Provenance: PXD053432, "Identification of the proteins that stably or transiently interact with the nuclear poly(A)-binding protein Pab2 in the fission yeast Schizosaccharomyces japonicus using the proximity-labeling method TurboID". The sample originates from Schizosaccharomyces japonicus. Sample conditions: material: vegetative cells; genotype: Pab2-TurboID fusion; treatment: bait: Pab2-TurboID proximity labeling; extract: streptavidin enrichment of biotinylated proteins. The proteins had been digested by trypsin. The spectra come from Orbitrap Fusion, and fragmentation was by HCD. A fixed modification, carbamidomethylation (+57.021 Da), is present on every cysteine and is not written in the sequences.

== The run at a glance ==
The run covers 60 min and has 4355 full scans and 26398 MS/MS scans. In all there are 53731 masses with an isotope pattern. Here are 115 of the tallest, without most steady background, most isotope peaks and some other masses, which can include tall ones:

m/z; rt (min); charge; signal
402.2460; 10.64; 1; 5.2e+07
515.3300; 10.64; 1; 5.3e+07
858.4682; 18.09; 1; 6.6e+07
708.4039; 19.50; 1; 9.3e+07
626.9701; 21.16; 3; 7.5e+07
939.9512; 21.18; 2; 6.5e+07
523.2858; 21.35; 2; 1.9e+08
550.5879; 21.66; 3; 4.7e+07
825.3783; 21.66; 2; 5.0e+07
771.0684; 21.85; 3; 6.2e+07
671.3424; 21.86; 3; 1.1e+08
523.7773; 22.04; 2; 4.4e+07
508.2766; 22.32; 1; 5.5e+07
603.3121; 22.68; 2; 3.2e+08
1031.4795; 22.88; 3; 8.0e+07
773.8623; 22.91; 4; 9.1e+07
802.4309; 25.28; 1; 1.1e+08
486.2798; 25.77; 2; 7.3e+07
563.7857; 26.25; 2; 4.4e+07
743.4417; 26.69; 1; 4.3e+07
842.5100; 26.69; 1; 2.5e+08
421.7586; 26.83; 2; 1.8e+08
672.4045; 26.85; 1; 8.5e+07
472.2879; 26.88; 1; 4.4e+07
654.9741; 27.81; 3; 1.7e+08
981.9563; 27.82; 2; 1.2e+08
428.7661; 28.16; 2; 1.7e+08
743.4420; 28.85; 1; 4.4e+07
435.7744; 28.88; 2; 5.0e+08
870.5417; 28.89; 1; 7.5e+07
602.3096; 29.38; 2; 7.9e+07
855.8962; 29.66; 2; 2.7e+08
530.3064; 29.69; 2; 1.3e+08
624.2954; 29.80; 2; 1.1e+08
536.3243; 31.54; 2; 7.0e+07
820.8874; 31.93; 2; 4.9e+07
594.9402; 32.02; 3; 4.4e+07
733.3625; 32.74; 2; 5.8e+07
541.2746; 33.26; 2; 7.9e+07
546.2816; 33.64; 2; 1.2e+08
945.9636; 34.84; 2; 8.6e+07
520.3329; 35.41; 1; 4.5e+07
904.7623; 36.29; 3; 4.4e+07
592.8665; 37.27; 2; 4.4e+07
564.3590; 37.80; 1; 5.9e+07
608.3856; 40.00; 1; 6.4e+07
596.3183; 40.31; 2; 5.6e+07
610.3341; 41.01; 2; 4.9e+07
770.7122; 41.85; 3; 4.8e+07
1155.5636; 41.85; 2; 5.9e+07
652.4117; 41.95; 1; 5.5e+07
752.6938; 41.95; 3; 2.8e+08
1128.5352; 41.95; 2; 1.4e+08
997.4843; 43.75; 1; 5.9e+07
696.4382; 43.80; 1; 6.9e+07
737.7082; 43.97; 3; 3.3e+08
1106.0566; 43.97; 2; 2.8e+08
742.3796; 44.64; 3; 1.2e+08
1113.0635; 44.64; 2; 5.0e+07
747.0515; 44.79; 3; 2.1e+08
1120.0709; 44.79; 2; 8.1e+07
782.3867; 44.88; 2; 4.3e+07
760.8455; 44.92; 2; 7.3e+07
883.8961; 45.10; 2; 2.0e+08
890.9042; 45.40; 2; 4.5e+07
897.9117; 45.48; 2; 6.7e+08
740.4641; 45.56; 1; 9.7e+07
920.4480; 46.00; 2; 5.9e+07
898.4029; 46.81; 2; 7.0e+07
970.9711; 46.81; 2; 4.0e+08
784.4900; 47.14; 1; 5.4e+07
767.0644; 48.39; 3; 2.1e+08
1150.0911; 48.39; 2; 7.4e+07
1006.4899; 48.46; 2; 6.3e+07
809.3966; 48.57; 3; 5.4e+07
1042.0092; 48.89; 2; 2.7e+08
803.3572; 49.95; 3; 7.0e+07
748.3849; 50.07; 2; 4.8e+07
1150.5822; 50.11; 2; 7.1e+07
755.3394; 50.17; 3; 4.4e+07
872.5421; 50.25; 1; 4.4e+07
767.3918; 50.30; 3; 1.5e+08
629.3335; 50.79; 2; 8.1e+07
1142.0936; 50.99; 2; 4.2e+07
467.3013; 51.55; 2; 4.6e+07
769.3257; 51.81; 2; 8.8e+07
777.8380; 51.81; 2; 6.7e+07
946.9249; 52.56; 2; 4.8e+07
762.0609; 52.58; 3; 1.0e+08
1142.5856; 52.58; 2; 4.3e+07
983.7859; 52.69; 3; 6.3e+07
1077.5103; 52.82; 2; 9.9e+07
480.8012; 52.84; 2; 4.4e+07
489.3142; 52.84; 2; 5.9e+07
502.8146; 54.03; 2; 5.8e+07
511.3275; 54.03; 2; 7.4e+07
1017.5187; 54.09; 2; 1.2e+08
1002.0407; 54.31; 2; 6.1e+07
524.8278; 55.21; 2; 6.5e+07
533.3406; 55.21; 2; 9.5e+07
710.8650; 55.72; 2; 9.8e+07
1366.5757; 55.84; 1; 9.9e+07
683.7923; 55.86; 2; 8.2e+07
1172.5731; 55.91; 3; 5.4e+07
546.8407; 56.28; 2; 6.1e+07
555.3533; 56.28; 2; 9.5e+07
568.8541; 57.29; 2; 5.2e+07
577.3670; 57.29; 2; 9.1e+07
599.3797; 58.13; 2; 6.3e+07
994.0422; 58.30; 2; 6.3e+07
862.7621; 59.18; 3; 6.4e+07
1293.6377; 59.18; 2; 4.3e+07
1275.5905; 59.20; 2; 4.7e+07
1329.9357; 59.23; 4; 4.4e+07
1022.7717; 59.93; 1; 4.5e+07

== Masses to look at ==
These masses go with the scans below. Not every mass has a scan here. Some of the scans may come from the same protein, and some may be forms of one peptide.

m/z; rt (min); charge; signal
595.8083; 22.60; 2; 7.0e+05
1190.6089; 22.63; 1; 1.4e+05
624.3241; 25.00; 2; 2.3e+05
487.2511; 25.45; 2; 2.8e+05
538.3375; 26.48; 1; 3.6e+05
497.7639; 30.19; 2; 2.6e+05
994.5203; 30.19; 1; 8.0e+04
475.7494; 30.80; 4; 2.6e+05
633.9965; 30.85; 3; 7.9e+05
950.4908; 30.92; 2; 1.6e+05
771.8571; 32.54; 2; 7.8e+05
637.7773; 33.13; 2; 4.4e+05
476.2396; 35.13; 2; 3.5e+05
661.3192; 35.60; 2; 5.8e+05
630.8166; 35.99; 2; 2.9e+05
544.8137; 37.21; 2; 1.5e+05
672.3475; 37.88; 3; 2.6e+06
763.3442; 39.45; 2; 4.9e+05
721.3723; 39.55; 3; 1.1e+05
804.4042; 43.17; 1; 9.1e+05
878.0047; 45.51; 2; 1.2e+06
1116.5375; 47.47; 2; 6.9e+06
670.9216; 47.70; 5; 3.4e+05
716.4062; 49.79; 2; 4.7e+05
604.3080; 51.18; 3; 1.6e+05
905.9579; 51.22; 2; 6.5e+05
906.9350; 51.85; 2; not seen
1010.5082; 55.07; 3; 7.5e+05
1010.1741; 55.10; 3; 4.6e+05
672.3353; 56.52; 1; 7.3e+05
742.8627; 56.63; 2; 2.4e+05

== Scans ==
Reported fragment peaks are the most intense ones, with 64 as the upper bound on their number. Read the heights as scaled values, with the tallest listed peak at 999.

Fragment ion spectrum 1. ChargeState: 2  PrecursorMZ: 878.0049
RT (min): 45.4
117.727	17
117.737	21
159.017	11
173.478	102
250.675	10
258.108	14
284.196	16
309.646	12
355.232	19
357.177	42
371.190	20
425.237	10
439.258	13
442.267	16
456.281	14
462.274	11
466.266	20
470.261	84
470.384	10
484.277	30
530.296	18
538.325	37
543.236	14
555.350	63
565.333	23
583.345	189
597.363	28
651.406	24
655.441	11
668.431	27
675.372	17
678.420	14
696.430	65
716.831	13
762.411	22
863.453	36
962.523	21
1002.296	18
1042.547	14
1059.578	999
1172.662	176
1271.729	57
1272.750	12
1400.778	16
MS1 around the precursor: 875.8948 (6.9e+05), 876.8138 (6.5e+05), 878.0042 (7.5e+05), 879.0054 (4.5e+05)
Peak annotations: 1059.578 (y10), 583.345 (b6), 1172.662 (y11), 696.430 (b7), 555.350 (a6), 1271.729 (y12), 357.177 (internal-GAEV), 863.453 (y8), 484.277 (b5), 668.431 (a7), 565.333 (b6-H2O), 762.411 (y7), 962.523 (y9), 371.190 (internal-LGAE), 466.266 (b5-H2O), 355.232 (b4), 530.296 (y10++), 675.372 (y6), 284.196 (b3), 1400.778 (y13), 258.108 (internal-GAE), 456.281 (a5), 678.420 (b7-H2O), 1042.547 (y10-NH3)
Rank 1: LLGAEVIPVTSGTQTLR - almost certain
Protein: Tryptophan synthase (trp2, B6K8C9)

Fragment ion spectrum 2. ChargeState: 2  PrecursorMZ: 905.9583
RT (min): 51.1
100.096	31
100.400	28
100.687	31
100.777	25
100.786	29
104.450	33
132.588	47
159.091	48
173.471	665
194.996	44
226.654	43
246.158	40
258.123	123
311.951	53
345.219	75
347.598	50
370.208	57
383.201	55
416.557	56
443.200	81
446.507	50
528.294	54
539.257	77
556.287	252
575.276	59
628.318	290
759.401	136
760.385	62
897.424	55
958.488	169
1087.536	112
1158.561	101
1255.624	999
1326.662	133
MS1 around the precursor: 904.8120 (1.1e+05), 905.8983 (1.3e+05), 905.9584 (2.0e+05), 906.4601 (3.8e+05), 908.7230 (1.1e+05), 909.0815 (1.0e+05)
Peak annotations: 1255.624 (y12), 628.318 (y12++), 556.287 (b5), 958.488 (y9), 759.401 (y7), 1326.662 (y13), 258.123 (b2), 1087.536 (y10), 539.257 (b5-NH3), 575.276 (y5), 370.208 (internal-ALNA), 528.294 (a5), 159.091 (W immonium)
Rank 1: WALNAPAEAQAIDDAVR - almost certain
Protein: 3-isopropylmalate dehydrogenase (leu1, B6K4K0)

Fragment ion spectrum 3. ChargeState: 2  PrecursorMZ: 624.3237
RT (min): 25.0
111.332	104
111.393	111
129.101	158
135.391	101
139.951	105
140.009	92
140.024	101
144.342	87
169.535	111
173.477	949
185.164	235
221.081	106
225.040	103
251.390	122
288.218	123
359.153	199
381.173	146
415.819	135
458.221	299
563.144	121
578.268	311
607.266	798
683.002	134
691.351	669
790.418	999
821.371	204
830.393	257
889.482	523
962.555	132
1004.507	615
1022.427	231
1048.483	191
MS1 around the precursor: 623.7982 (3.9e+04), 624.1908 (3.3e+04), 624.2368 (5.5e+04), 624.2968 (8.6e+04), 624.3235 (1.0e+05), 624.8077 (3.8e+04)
Peak annotations: 790.418 (y7), 691.351 (y6), 1004.507 (y9), 889.482 (y8), 578.268 (y5), 458.221 (b4), 830.393 (b7), 359.153 (b3)
Rank 1: DKDVVICVSGR - almost certain
Protein: Tryptophan synthase (trp2, B6K8C9)

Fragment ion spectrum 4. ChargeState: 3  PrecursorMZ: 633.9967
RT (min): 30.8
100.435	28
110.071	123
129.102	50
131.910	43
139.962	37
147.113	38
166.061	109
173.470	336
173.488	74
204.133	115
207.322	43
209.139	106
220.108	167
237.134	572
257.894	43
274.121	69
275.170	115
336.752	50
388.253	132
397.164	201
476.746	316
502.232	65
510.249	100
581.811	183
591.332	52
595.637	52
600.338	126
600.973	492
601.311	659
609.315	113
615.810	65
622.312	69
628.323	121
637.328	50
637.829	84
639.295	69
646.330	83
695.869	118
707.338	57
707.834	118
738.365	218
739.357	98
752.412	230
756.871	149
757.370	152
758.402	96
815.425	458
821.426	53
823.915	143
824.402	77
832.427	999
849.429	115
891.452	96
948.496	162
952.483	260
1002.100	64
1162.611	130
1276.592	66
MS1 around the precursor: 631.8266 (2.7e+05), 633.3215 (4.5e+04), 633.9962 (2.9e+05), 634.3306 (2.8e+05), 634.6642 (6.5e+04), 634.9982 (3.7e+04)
Peak annotations: 832.427 (y16++), 601.311 (y17+++ 13C), 237.134 (b2), 600.973 (y17+++), 815.425 (y9), 476.746 (y10++), 952.483 (y10), 752.412 (y15++), 738.365 (b6), 397.164 (b3), 581.811 (y12++), 948.496 (b8), 757.370 (b14++ 13C), 756.871 (b14++), 823.915 (y16-NH3++), 388.253 (y4), 1162.611 (y12), 600.338 (y6), 110.071 (H immonium), 628.323 (p-NH3+++), 695.869 (y14++), 275.170 (y3), 204.133 (y2), 609.315 (b5), 209.139 (a2), 510.249 (b4), 758.402 (y8), 637.829 (y13-NH3++), 646.330 (y13++), 274.121 (internal-CL), 502.232 (internal-CLVE), 129.102 (y1-H2O), 637.328 (y13-H2O++), 147.113 (y1)
Rank 1: VHCLVEPIHGSAPDIAGK - almost certain
Protein: 3-isopropylmalate dehydrogenase (leu1, B6K4K0)

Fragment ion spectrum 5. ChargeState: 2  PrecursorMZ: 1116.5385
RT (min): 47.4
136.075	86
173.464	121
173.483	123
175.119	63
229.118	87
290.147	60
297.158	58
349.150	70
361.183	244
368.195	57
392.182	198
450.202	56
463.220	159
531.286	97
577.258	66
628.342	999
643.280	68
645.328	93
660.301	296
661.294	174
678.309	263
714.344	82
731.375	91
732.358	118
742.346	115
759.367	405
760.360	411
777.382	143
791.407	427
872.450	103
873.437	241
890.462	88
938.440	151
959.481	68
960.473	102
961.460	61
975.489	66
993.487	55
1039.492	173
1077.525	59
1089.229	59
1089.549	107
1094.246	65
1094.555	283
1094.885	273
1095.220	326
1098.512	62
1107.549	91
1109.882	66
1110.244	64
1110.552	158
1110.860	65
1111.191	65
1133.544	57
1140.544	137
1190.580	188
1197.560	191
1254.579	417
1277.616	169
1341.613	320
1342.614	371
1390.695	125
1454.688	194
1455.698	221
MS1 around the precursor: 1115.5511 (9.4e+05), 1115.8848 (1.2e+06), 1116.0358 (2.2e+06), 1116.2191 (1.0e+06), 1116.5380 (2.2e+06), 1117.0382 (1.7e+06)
Peak annotations: 628.342 (y6), 791.407 (y7), 361.183 (y3), 392.182 (b3), 531.286 (y5), 229.118 (b2), 136.075 (Y immonium), 175.119 (y1), 290.147 (y2)
Rank 1: DLYGNIVMSGGTTMYPGIADR via the M+1 peak - more likely than not
Protein: Actin Act1 (act1, B6K3G1), if the peptide is right

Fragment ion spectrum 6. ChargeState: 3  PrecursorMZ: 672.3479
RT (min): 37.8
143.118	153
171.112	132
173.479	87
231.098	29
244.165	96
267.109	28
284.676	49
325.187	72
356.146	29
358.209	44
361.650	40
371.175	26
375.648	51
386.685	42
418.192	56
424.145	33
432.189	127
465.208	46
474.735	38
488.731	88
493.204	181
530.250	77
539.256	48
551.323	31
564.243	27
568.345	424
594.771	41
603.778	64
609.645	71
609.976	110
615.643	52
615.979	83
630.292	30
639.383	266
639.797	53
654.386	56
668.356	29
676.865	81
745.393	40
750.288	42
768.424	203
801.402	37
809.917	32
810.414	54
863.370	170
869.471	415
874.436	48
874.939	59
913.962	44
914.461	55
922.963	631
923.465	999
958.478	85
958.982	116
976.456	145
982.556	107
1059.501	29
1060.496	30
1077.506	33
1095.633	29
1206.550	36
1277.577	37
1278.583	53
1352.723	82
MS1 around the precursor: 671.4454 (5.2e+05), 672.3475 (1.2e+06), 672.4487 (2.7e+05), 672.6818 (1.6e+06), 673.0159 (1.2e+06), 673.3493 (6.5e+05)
Peak annotations: 923.465 (y16++ 13C), 922.963 (y16++), 568.345 (y5), 869.471 (y8), 639.383 (y6), 768.424 (y7), 493.204 (internal-PEEH), 143.118 (a2), 171.112 (b2), 958.982 (y17++ 13C), 982.556 (y9), 244.165 (y2), 958.478 (y17++), 615.979 (y16+++ 13C), 1352.723 (y12), 676.865 (y12++), 325.187 (internal-PLN), 874.939 (y15++ 13C), 914.461 (y16-H2O++ 13C), 810.414 (y14++ 13C), 615.643 (y16+++), 284.676 (y5++), 874.436 (y15++), 358.209 (y3), 913.962 (y16-H2O++), 750.288 (internal-PEEHPC), 745.393 (y13++), 801.402 (y14-NH3++), 809.917 (y14++), 551.323 (y5-NH3), 1095.633 (y10), 231.098 (internal-TE), 356.146 (internal-PEE), 668.356 (y12-NH3++), 267.109 (internal-EH), 371.175 (internal-PCL)
Rank 1: VAPEEHPCLLTEAPLNPK - almost certain
Protein: Actin Act1 (act1, B6K3G1)

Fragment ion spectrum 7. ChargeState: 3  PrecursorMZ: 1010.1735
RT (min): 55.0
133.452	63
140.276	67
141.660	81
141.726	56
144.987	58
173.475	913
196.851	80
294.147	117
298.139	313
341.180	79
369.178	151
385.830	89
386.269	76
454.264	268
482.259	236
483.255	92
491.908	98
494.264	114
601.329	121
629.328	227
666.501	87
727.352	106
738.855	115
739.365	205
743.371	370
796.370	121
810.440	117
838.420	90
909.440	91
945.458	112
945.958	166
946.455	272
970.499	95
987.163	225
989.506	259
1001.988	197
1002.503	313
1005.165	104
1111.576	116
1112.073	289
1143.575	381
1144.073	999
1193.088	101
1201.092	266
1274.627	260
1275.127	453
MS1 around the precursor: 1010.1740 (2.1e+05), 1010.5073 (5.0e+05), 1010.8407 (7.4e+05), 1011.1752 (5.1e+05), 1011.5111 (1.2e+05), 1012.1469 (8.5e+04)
Peak annotations: 1144.073 (y21++ 13C), 1143.575 (y21++), 743.371 (b7), 298.139 (b3), 1112.073 (y21-CH4SO++ 13C), 946.455 (y17++ 13C2), 454.264 (a5), 482.259 (b5), 629.328 (b6), 1001.988 (y18++), 945.958 (y17++ 13C), 369.178 (b4), 601.329 (a6), 294.147 (y2), 1111.576 (y21-CH4SO++), 738.855 (y13++), 494.264 (y4), 945.458 (y17++), 970.499 (b19-NH3++), 909.440 (b9-H2O), 341.180 (a4)
Rank 1: APEALFNPSVLGLENPGIHEATYNSIM(ox)K - highly likely
Protein: Actin Act1 (act1, B6K3G1)

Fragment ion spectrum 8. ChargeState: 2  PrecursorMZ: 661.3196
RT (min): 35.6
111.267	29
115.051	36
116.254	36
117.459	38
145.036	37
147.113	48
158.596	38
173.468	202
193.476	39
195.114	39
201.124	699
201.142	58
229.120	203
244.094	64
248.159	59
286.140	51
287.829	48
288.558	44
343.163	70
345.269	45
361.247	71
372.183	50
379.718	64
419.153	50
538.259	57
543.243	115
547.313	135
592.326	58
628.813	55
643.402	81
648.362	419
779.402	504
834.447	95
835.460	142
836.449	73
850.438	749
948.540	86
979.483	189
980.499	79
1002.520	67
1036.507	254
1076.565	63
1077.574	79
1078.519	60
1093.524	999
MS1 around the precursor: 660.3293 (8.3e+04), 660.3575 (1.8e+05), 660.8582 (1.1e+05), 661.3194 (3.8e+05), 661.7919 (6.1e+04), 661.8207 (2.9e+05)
Peak annotations: 1093.524 (y11), 850.438 (y8), 201.124 (a2), 779.402 (y7), 648.362 (y6), 1036.507 (y10), 229.120 (b2), 979.483 (y9), 547.313 (y5), 543.243 (b6), 361.247 (y3), 343.163 (b4), 244.094 (internal-GGE), 248.159 (y2), 538.259 (y11-H2O++), 286.140 (b3), 147.113 (y1), 115.051 (internal-GG)
Rank 1: DLGGEAMTADITK - almost certain
Protein: 3-isopropylmalate dehydrogenase (leu1, B6K4K0)

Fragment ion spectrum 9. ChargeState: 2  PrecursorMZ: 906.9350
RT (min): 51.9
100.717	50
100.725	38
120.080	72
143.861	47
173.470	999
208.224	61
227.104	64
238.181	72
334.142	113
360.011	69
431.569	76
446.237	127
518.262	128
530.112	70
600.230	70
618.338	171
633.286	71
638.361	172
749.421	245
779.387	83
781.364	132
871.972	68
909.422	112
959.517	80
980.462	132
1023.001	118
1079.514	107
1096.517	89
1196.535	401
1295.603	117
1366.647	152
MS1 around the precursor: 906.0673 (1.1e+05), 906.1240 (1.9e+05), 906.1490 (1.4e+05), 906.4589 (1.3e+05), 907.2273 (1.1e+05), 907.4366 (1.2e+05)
Peak annotations: 1196.535 (y10), 1366.647 (y12), 781.364 (y6), 980.462 (y8), 518.262 (b5), 1295.603 (y11), 334.142 (b3), 909.422 (y7), 120.080 (F immonium)
Rank 1: GEFIAVTDAQCLEGFR - highly likely
Protein: Tryptophan synthase (trp2, B6K8C9)

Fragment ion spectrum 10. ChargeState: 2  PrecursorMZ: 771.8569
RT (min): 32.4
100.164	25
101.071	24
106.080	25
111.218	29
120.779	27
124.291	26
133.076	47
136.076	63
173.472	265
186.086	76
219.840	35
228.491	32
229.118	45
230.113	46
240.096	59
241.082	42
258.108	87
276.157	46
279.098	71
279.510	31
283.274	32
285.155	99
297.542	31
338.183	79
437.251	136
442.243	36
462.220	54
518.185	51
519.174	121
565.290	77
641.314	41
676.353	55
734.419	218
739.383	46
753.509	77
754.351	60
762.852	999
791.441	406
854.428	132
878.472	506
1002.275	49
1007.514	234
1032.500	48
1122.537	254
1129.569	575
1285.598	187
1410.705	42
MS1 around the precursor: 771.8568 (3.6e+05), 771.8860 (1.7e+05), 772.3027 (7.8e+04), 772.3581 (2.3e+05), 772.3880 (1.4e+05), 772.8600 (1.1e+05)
Peak annotations: 762.852 (p-H2O++), 878.472 (y8), 791.441 (y7), 1122.537 (y10), 1007.514 (y9), 734.419 (y6), 1285.598 (y11), 437.251 (y3), 519.174 (b4-NH3), 258.108 (b2), 338.183 (y2), 279.098 (internal-YD), 136.076 (Y immonium), 240.096 (b2-H2O), 518.185 (b4-H2O), 230.113 (a2), 241.082 (b2-NH3), 101.071 (a1)
Rank 1: QEYDESGPSIVYR - almost certain
Protein: Actin Act1 (act1, B6K3G1)

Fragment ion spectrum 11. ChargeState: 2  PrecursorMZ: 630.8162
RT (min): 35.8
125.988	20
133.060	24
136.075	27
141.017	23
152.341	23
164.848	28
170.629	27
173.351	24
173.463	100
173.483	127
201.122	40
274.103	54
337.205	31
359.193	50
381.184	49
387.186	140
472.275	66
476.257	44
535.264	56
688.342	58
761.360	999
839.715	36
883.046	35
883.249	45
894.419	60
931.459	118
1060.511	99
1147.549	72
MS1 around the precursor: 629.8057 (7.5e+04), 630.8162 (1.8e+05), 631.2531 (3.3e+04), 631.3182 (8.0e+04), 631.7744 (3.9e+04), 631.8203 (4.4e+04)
Peak annotations: 761.360 (y6), 387.186 (b4), 931.459 (y8), 1060.511 (y9), 1147.549 (y10), 535.264 (y4), 274.103 (internal-SEG), 359.193 (a4), 381.184 (y6++), 201.122 (b2)
Rank 1: ISEGLPELCSR - almost certain
Protein: Tryptophan synthase (trp2, B6K8C9)

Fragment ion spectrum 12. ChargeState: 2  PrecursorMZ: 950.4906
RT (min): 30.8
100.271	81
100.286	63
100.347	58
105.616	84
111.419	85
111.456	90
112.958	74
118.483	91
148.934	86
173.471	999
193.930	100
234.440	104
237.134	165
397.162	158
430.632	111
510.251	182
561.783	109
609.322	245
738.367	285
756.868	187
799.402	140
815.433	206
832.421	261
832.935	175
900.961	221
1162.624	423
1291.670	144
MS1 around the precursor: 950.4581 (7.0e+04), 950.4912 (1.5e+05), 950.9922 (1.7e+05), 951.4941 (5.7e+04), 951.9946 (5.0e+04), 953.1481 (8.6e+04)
The same neutral mass as scan 4, at another charge and at about the same time. The peaks in common include scan 4's b3, b4, b5, b6, b14++, y9, y12 and y16++.
Peak annotations: 1162.624 (y12), 738.367 (b6), 832.421 (y16++), 609.322 (b5), 900.961 (y17++), 815.433 (y9), 756.868 (b14++), 510.251 (b4), 237.134 (b2), 397.162 (b3), 1291.670 (y13)
Rank 1: VHCLVEPIHGSAPDIAGK - highly likely
Protein: 3-isopropylmalate dehydrogenase (leu1, B6K4K0)

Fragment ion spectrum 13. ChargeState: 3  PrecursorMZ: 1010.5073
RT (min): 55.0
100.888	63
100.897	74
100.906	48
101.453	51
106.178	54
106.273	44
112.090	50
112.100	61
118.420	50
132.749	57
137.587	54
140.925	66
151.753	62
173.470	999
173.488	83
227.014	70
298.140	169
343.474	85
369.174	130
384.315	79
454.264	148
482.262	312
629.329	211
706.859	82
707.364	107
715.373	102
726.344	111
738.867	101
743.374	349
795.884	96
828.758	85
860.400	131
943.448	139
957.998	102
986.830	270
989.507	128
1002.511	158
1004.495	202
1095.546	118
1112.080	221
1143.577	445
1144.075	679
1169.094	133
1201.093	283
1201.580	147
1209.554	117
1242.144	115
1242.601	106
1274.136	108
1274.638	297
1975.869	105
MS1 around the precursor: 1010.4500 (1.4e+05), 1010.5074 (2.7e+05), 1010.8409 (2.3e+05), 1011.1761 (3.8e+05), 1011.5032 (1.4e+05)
Peak annotations: 1144.075 (y21++ 13C), 1143.577 (y21++), 743.374 (b7), 482.262 (b5), 1274.638 (y23++ 13C), 629.329 (b6), 1004.495 (p-NH3+++), 298.140 (b3), 454.264 (a5), 943.448 (y8), 860.400 (y15++), 369.174 (b4), 1209.554 (y10), 726.344 (b7-NH3), 1274.136 (y23++), 707.364 (y13-CH4SO++ 13C), 738.867 (y13++), 795.884 (y14++), 706.859 (y13-CH4SO++)
Rank 1: APEALFNPSVLGLENPGIHEATYNSIM(ox)K via the M+1 peak - highly likely
Protein: Actin Act1 (act1, B6K3G1)

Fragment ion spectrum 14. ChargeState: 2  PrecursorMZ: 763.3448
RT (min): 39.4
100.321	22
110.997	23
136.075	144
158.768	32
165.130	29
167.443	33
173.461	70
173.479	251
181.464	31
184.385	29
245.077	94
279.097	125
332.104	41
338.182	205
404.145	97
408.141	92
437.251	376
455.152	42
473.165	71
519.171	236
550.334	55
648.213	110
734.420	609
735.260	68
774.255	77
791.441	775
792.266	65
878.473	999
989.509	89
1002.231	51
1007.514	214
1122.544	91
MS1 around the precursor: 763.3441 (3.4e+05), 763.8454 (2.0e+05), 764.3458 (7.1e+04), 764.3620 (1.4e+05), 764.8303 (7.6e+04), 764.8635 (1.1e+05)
Against scan 10, this peptide measures about 17.02 Da lighter. Shared peaks include scan 10's y2, y3, y6, y7, y8, y9 and y10.
Peak annotations: 878.473 (y8), 791.441 (y7), 734.420 (y6), 437.251 (y3), 519.171 (b4), 1007.514 (y9), 338.182 (y2), 136.075 (Y immonium), 279.097 (internal-YD), 648.213 (b5), 404.145 (b3), 245.077 (internal-DE), 408.141 (internal-EYD), 1122.544 (y10), 989.509 (y9-H2O), 774.255 (b7-H2O), 792.266 (b7), 550.334 (y4)
Rank 1: (pyro)-QEYDESGPSIVYR - almost certain
Protein: Actin Act1 (act1, B6K3G1)

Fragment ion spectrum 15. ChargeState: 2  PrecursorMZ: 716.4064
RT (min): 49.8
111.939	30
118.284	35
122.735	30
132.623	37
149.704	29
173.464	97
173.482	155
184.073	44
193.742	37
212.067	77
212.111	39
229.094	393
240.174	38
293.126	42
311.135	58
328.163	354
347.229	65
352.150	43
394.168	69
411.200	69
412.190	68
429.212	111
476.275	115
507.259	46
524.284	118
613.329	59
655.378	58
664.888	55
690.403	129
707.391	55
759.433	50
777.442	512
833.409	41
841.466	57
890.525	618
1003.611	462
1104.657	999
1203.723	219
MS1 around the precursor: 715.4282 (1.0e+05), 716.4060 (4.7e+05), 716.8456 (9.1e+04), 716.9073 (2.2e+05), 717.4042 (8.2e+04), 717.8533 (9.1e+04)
Peak annotations: 1104.657 (y10), 890.525 (y8), 777.442 (y7), 1003.611 (y9), 229.094 (b2), 328.163 (b3), 1203.723 (y11), 690.403 (y6), 524.284 (b5-H2O), 476.275 (y4), 429.212 (b4), 212.067 (b2-NH3), 411.200 (b4-H2O), 412.190 (b4-NH3), 347.229 (y3), 311.135 (b3-NH3), 655.378 (b6), 759.433 (y7-H2O)
Rank 1: NNVTLLSTIETVK - almost certain
Protein: Tryptophan synthase (trp2, B6K8C9)

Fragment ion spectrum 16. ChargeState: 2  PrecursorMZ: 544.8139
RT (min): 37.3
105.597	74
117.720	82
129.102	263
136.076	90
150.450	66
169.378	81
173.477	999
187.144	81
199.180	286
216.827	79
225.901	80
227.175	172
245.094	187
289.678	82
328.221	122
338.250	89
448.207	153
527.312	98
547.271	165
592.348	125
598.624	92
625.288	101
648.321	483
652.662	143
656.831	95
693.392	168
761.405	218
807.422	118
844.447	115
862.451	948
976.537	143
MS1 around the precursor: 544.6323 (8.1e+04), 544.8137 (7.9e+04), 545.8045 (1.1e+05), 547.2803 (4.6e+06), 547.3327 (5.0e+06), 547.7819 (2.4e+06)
Peak annotations: 862.451 (y8), 648.321 (y6), 199.180 (a2), 129.102 (y1-H2O), 761.405 (y7), 227.175 (b2), 547.271 (y5), 448.207 (y4), 328.221 (b3), 844.447 (y8-H2O)
Rank 1: LLTLTVADDK - almost certain
Protein: Ribosome biogenesis protein Brx1 (brx1, B6K2P2)

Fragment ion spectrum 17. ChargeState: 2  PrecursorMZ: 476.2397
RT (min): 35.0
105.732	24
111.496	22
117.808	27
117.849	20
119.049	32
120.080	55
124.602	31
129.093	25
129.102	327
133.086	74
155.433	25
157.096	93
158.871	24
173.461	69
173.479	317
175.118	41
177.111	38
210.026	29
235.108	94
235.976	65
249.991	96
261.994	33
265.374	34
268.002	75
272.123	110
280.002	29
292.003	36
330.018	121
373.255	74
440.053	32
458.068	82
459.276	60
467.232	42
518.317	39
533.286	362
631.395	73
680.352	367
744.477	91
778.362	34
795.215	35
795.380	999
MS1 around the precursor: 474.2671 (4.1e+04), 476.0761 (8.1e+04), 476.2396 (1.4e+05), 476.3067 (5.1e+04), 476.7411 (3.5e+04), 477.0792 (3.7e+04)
Peak annotations: 795.380 (y6), 680.352 (y5), 533.286 (y4), 129.102 (a2), 272.123 (b3), 157.096 (b2), 373.255 (y3), 120.080 (F immonium), 467.232 (p-H2O++), 175.118 (y1)
Rank 1: GVDFCVVR - almost certain
Protein: 3-isopropylmalate dehydrogenase (leu1, B6K4K0)

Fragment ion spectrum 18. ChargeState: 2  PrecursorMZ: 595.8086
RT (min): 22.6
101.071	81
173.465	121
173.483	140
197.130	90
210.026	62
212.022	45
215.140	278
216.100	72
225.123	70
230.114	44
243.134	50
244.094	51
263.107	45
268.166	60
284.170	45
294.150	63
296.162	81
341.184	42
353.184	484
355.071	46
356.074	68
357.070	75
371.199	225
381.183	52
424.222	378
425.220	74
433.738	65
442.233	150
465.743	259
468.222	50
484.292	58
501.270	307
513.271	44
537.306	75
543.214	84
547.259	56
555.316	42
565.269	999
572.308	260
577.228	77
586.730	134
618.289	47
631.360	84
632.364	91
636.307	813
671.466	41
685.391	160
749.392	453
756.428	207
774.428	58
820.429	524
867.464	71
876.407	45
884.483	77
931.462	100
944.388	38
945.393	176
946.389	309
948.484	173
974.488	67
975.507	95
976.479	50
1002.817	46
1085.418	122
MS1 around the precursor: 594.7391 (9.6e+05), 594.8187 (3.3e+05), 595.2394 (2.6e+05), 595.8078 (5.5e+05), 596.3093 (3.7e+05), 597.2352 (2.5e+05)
Peak annotations: 565.269 (y5), 636.307 (y6), 820.429 (y8), 353.184 (b3-H2O), 749.392 (y7), 424.222 (b4-H2O), 501.270 (y5-CH4SO), 215.140 (a2), 572.308 (y6-CH4SO), 465.743 (y9-H2O++), 371.199 (b3), 756.428 (y8-CH4SO), 948.484 (y9), 685.391 (y7-CH4SO), 442.233 (b4), 931.462 (y9-NH3), 101.071 (Q immonium), 537.306 (b5-H2O), 225.123 (b2-H2O), 294.150 (y2), 547.259 (y5-H2O), 381.183 (y3), 243.134 (b2), 468.222 (y4), 618.289 (y6-H2O), 555.316 (b5)
Rank 1: EIQALAPSSM(ox)K - almost certain
Protein: Actin Act1 (act1, B6K3G1)

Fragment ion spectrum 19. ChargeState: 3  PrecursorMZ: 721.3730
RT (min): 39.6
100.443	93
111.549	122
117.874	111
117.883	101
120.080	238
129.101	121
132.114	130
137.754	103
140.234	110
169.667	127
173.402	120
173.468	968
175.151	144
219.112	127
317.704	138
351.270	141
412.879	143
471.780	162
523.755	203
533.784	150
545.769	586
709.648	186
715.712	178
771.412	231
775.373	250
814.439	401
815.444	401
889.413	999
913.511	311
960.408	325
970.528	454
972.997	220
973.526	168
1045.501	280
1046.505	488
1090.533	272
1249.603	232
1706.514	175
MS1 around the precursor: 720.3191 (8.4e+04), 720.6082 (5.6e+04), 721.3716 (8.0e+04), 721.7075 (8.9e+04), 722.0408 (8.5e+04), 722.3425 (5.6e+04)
Peak annotations: 889.413 (y7), 970.528 (b10), 815.444 (b8 13C), 814.439 (b8), 913.511 (b9), 1045.501 (y9), 775.373 (y6), 120.080 (F immonium), 1249.603 (y11), 219.112 (b2), 129.101 (y1-H2O)
Rank 1: FAGEKPLAVGFGVNTNEHFK - highly likely
Protein: Tryptophan synthase (trp2, B6K8C9)

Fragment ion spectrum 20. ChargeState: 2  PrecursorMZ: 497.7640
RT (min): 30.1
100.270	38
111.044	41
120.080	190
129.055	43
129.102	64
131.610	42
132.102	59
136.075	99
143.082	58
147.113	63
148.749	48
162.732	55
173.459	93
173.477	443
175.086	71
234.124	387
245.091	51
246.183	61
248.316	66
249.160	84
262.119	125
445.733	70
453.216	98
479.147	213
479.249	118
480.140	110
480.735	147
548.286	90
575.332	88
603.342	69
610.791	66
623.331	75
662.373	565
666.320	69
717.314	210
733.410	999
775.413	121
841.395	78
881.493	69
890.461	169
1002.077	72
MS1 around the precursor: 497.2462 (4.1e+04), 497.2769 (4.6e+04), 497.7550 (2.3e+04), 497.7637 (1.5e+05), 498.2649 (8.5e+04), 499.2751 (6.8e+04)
Peak annotations: 733.410 (y7), 662.373 (y6), 234.124 (a2), 120.080 (F immonium), 262.119 (b2), 129.102 (y1-H2O), 147.113 (y1), 246.183 (y2), 245.091 (b2-NH3)
Rank 1: NFASESLVK - almost certain
Protein: 3-isopropylmalate dehydrogenase (leu1, B6K4K0)

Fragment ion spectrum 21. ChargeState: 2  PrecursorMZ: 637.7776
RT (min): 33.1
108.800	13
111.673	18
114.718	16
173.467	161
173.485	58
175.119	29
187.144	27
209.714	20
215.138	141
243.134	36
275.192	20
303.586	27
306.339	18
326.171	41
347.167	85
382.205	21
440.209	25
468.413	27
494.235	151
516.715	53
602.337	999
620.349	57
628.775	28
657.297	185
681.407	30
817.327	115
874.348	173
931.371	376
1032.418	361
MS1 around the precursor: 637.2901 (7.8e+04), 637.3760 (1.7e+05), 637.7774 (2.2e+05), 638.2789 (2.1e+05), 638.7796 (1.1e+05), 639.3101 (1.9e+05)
Peak annotations: 931.371 (y8), 1032.418 (y9), 657.297 (y5), 874.348 (y7), 494.235 (y4), 215.138 (a2), 817.327 (y6), 347.167 (y3), 516.715 (y9++), 326.171 (b3-H2O), 243.134 (b2), 175.119 (y1), 628.775 (p-H2O++), 440.209 (b5-H2O)
Rank 1: ELTGGCYFGDR - almost certain
Protein: 3-isopropylmalate dehydrogenase (leu1, B6K4K0)

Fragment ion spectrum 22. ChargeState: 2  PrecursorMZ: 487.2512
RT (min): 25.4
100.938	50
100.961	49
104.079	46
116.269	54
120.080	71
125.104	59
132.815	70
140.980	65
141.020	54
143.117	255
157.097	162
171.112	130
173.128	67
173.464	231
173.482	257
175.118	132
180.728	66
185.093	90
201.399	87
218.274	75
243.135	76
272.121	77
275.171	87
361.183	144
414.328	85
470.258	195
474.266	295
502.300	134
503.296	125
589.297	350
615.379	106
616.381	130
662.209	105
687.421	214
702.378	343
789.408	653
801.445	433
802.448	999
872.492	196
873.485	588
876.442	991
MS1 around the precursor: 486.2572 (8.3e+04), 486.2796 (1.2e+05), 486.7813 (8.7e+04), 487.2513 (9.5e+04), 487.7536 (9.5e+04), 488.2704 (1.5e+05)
Peak annotations: 876.442 (y8), 789.408 (y7), 589.297 (y5), 702.378 (y6), 474.266 (y4), 157.097 (a2), 361.183 (y3), 175.118 (y1), 185.093 (b2), 272.121 (b3)
Rank 1: PSSLDLADR - almost certain
Protein: Tryptophan synthase (trp2, B6K8C9)

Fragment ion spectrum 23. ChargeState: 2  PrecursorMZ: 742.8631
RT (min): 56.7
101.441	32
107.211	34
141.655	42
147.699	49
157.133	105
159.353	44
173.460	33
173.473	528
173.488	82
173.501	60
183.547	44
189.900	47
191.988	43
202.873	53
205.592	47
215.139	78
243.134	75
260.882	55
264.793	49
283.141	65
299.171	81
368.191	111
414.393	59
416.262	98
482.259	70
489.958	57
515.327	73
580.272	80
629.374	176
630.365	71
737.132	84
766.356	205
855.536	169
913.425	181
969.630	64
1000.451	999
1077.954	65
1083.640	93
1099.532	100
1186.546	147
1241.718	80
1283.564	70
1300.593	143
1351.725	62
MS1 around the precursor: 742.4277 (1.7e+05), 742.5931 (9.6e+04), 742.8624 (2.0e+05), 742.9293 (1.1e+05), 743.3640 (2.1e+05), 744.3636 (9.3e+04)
Peak annotations: 1000.451 (y7), 766.356 (y5), 913.425 (y6), 1186.546 (y9), 1300.593 (y10), 368.191 (b4-H2O), 157.133 (a2), 1099.532 (y8), 299.171 (b3), 580.272 (y4), 1283.564 (y10-NH3)
Rank 1: AINSVSFWEEFR - almost certain
Protein: Tryptophan synthase (trp2, B6K8C9)
Likely co-fragmented peptide: LESADLLLNVGALR (2+, m/z 742.43): 243.134 (b2), 416.262 (y4), 515.327 (y5), 629.374 (y6), 855.536 (y8), 1241.718 (y12)

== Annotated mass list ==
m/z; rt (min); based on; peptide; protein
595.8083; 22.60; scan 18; EIQALAPSSM(ox)K; act1
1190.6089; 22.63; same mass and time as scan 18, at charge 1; EIQALAPSSM(ox)K; act1
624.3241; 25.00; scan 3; DKDVVICVSGR; trp2
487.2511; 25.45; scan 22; PSSLDLADR; trp2
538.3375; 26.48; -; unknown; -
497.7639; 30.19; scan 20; NFASESLVK; leu1
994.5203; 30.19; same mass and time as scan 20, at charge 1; NFASESLVK; leu1
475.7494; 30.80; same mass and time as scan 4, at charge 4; VHCLVEPIHGSAPDIAGK; leu1
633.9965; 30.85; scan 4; VHCLVEPIHGSAPDIAGK; leu1
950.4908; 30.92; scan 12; VHCLVEPIHGSAPDIAGK; leu1
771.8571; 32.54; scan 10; QEYDESGPSIVYR; act1
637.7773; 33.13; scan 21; ELTGGCYFGDR; leu1
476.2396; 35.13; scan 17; GVDFCVVR; leu1
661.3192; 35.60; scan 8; DLGGEAMTADITK; leu1
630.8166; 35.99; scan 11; ISEGLPELCSR; trp2
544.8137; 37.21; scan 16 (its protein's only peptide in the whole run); LLTLTVADDK; brx1 (rests on one peptide)
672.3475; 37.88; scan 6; VAPEEHPCLLTEAPLNPK; act1
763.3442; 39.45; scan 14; (pyro)-QEYDESGPSIVYR; act1
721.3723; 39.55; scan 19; FAGEKPLAVGFGVNTNEHFK; trp2
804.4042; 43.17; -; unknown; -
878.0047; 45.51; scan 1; LLGAEVIPVTSGTQTLR; trp2
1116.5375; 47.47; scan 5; DLYGNIVMSGGTTMYPGIADR via the M+1 peak (uncertain); act1, if the peptide is right
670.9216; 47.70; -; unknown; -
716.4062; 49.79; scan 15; NNVTLLSTIETVK; trp2
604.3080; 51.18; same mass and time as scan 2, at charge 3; WALNAPAEAQAIDDAVR; leu1
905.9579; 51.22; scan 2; WALNAPAEAQAIDDAVR; leu1
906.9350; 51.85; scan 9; GEFIAVTDAQCLEGFR; trp2
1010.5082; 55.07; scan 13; APEALFNPSVLGLENPGIHEATYNSIM(ox)K via the M+1 peak; act1
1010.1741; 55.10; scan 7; APEALFNPSVLGLENPGIHEATYNSIM(ox)K; act1
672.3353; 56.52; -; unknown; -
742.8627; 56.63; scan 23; AINSVSFWEEFR; trp2

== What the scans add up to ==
- Scans 1, 3, 9, 11, 15, 19, 22 and 23: 8 peptides of Tryptophan synthase (trp2, B6K8C9). These scans cover residues 75-87, 192-202, 206-225, 336-347, 356-364, 452-468, 623-638 and 669-679 of its 704 residues.
- Scans 2, 4, 8, 12, 17, 20 and 21: 6 peptides of 3-isopropylmalate dehydrogenase (leu1, B6K4K0). These scans cover residues 110-118, 129-147, 282-299, 317-333 and 350-362 of its 372 residues.
- Scans 6, 7, 10, 13, 14 and 18: 4 peptides of Actin Act1 (act1, B6K3G1). These scans cover residues 96-113, 257-284, 316-326 and 360-372 of its 375 residues. Scan 5 may belong here too.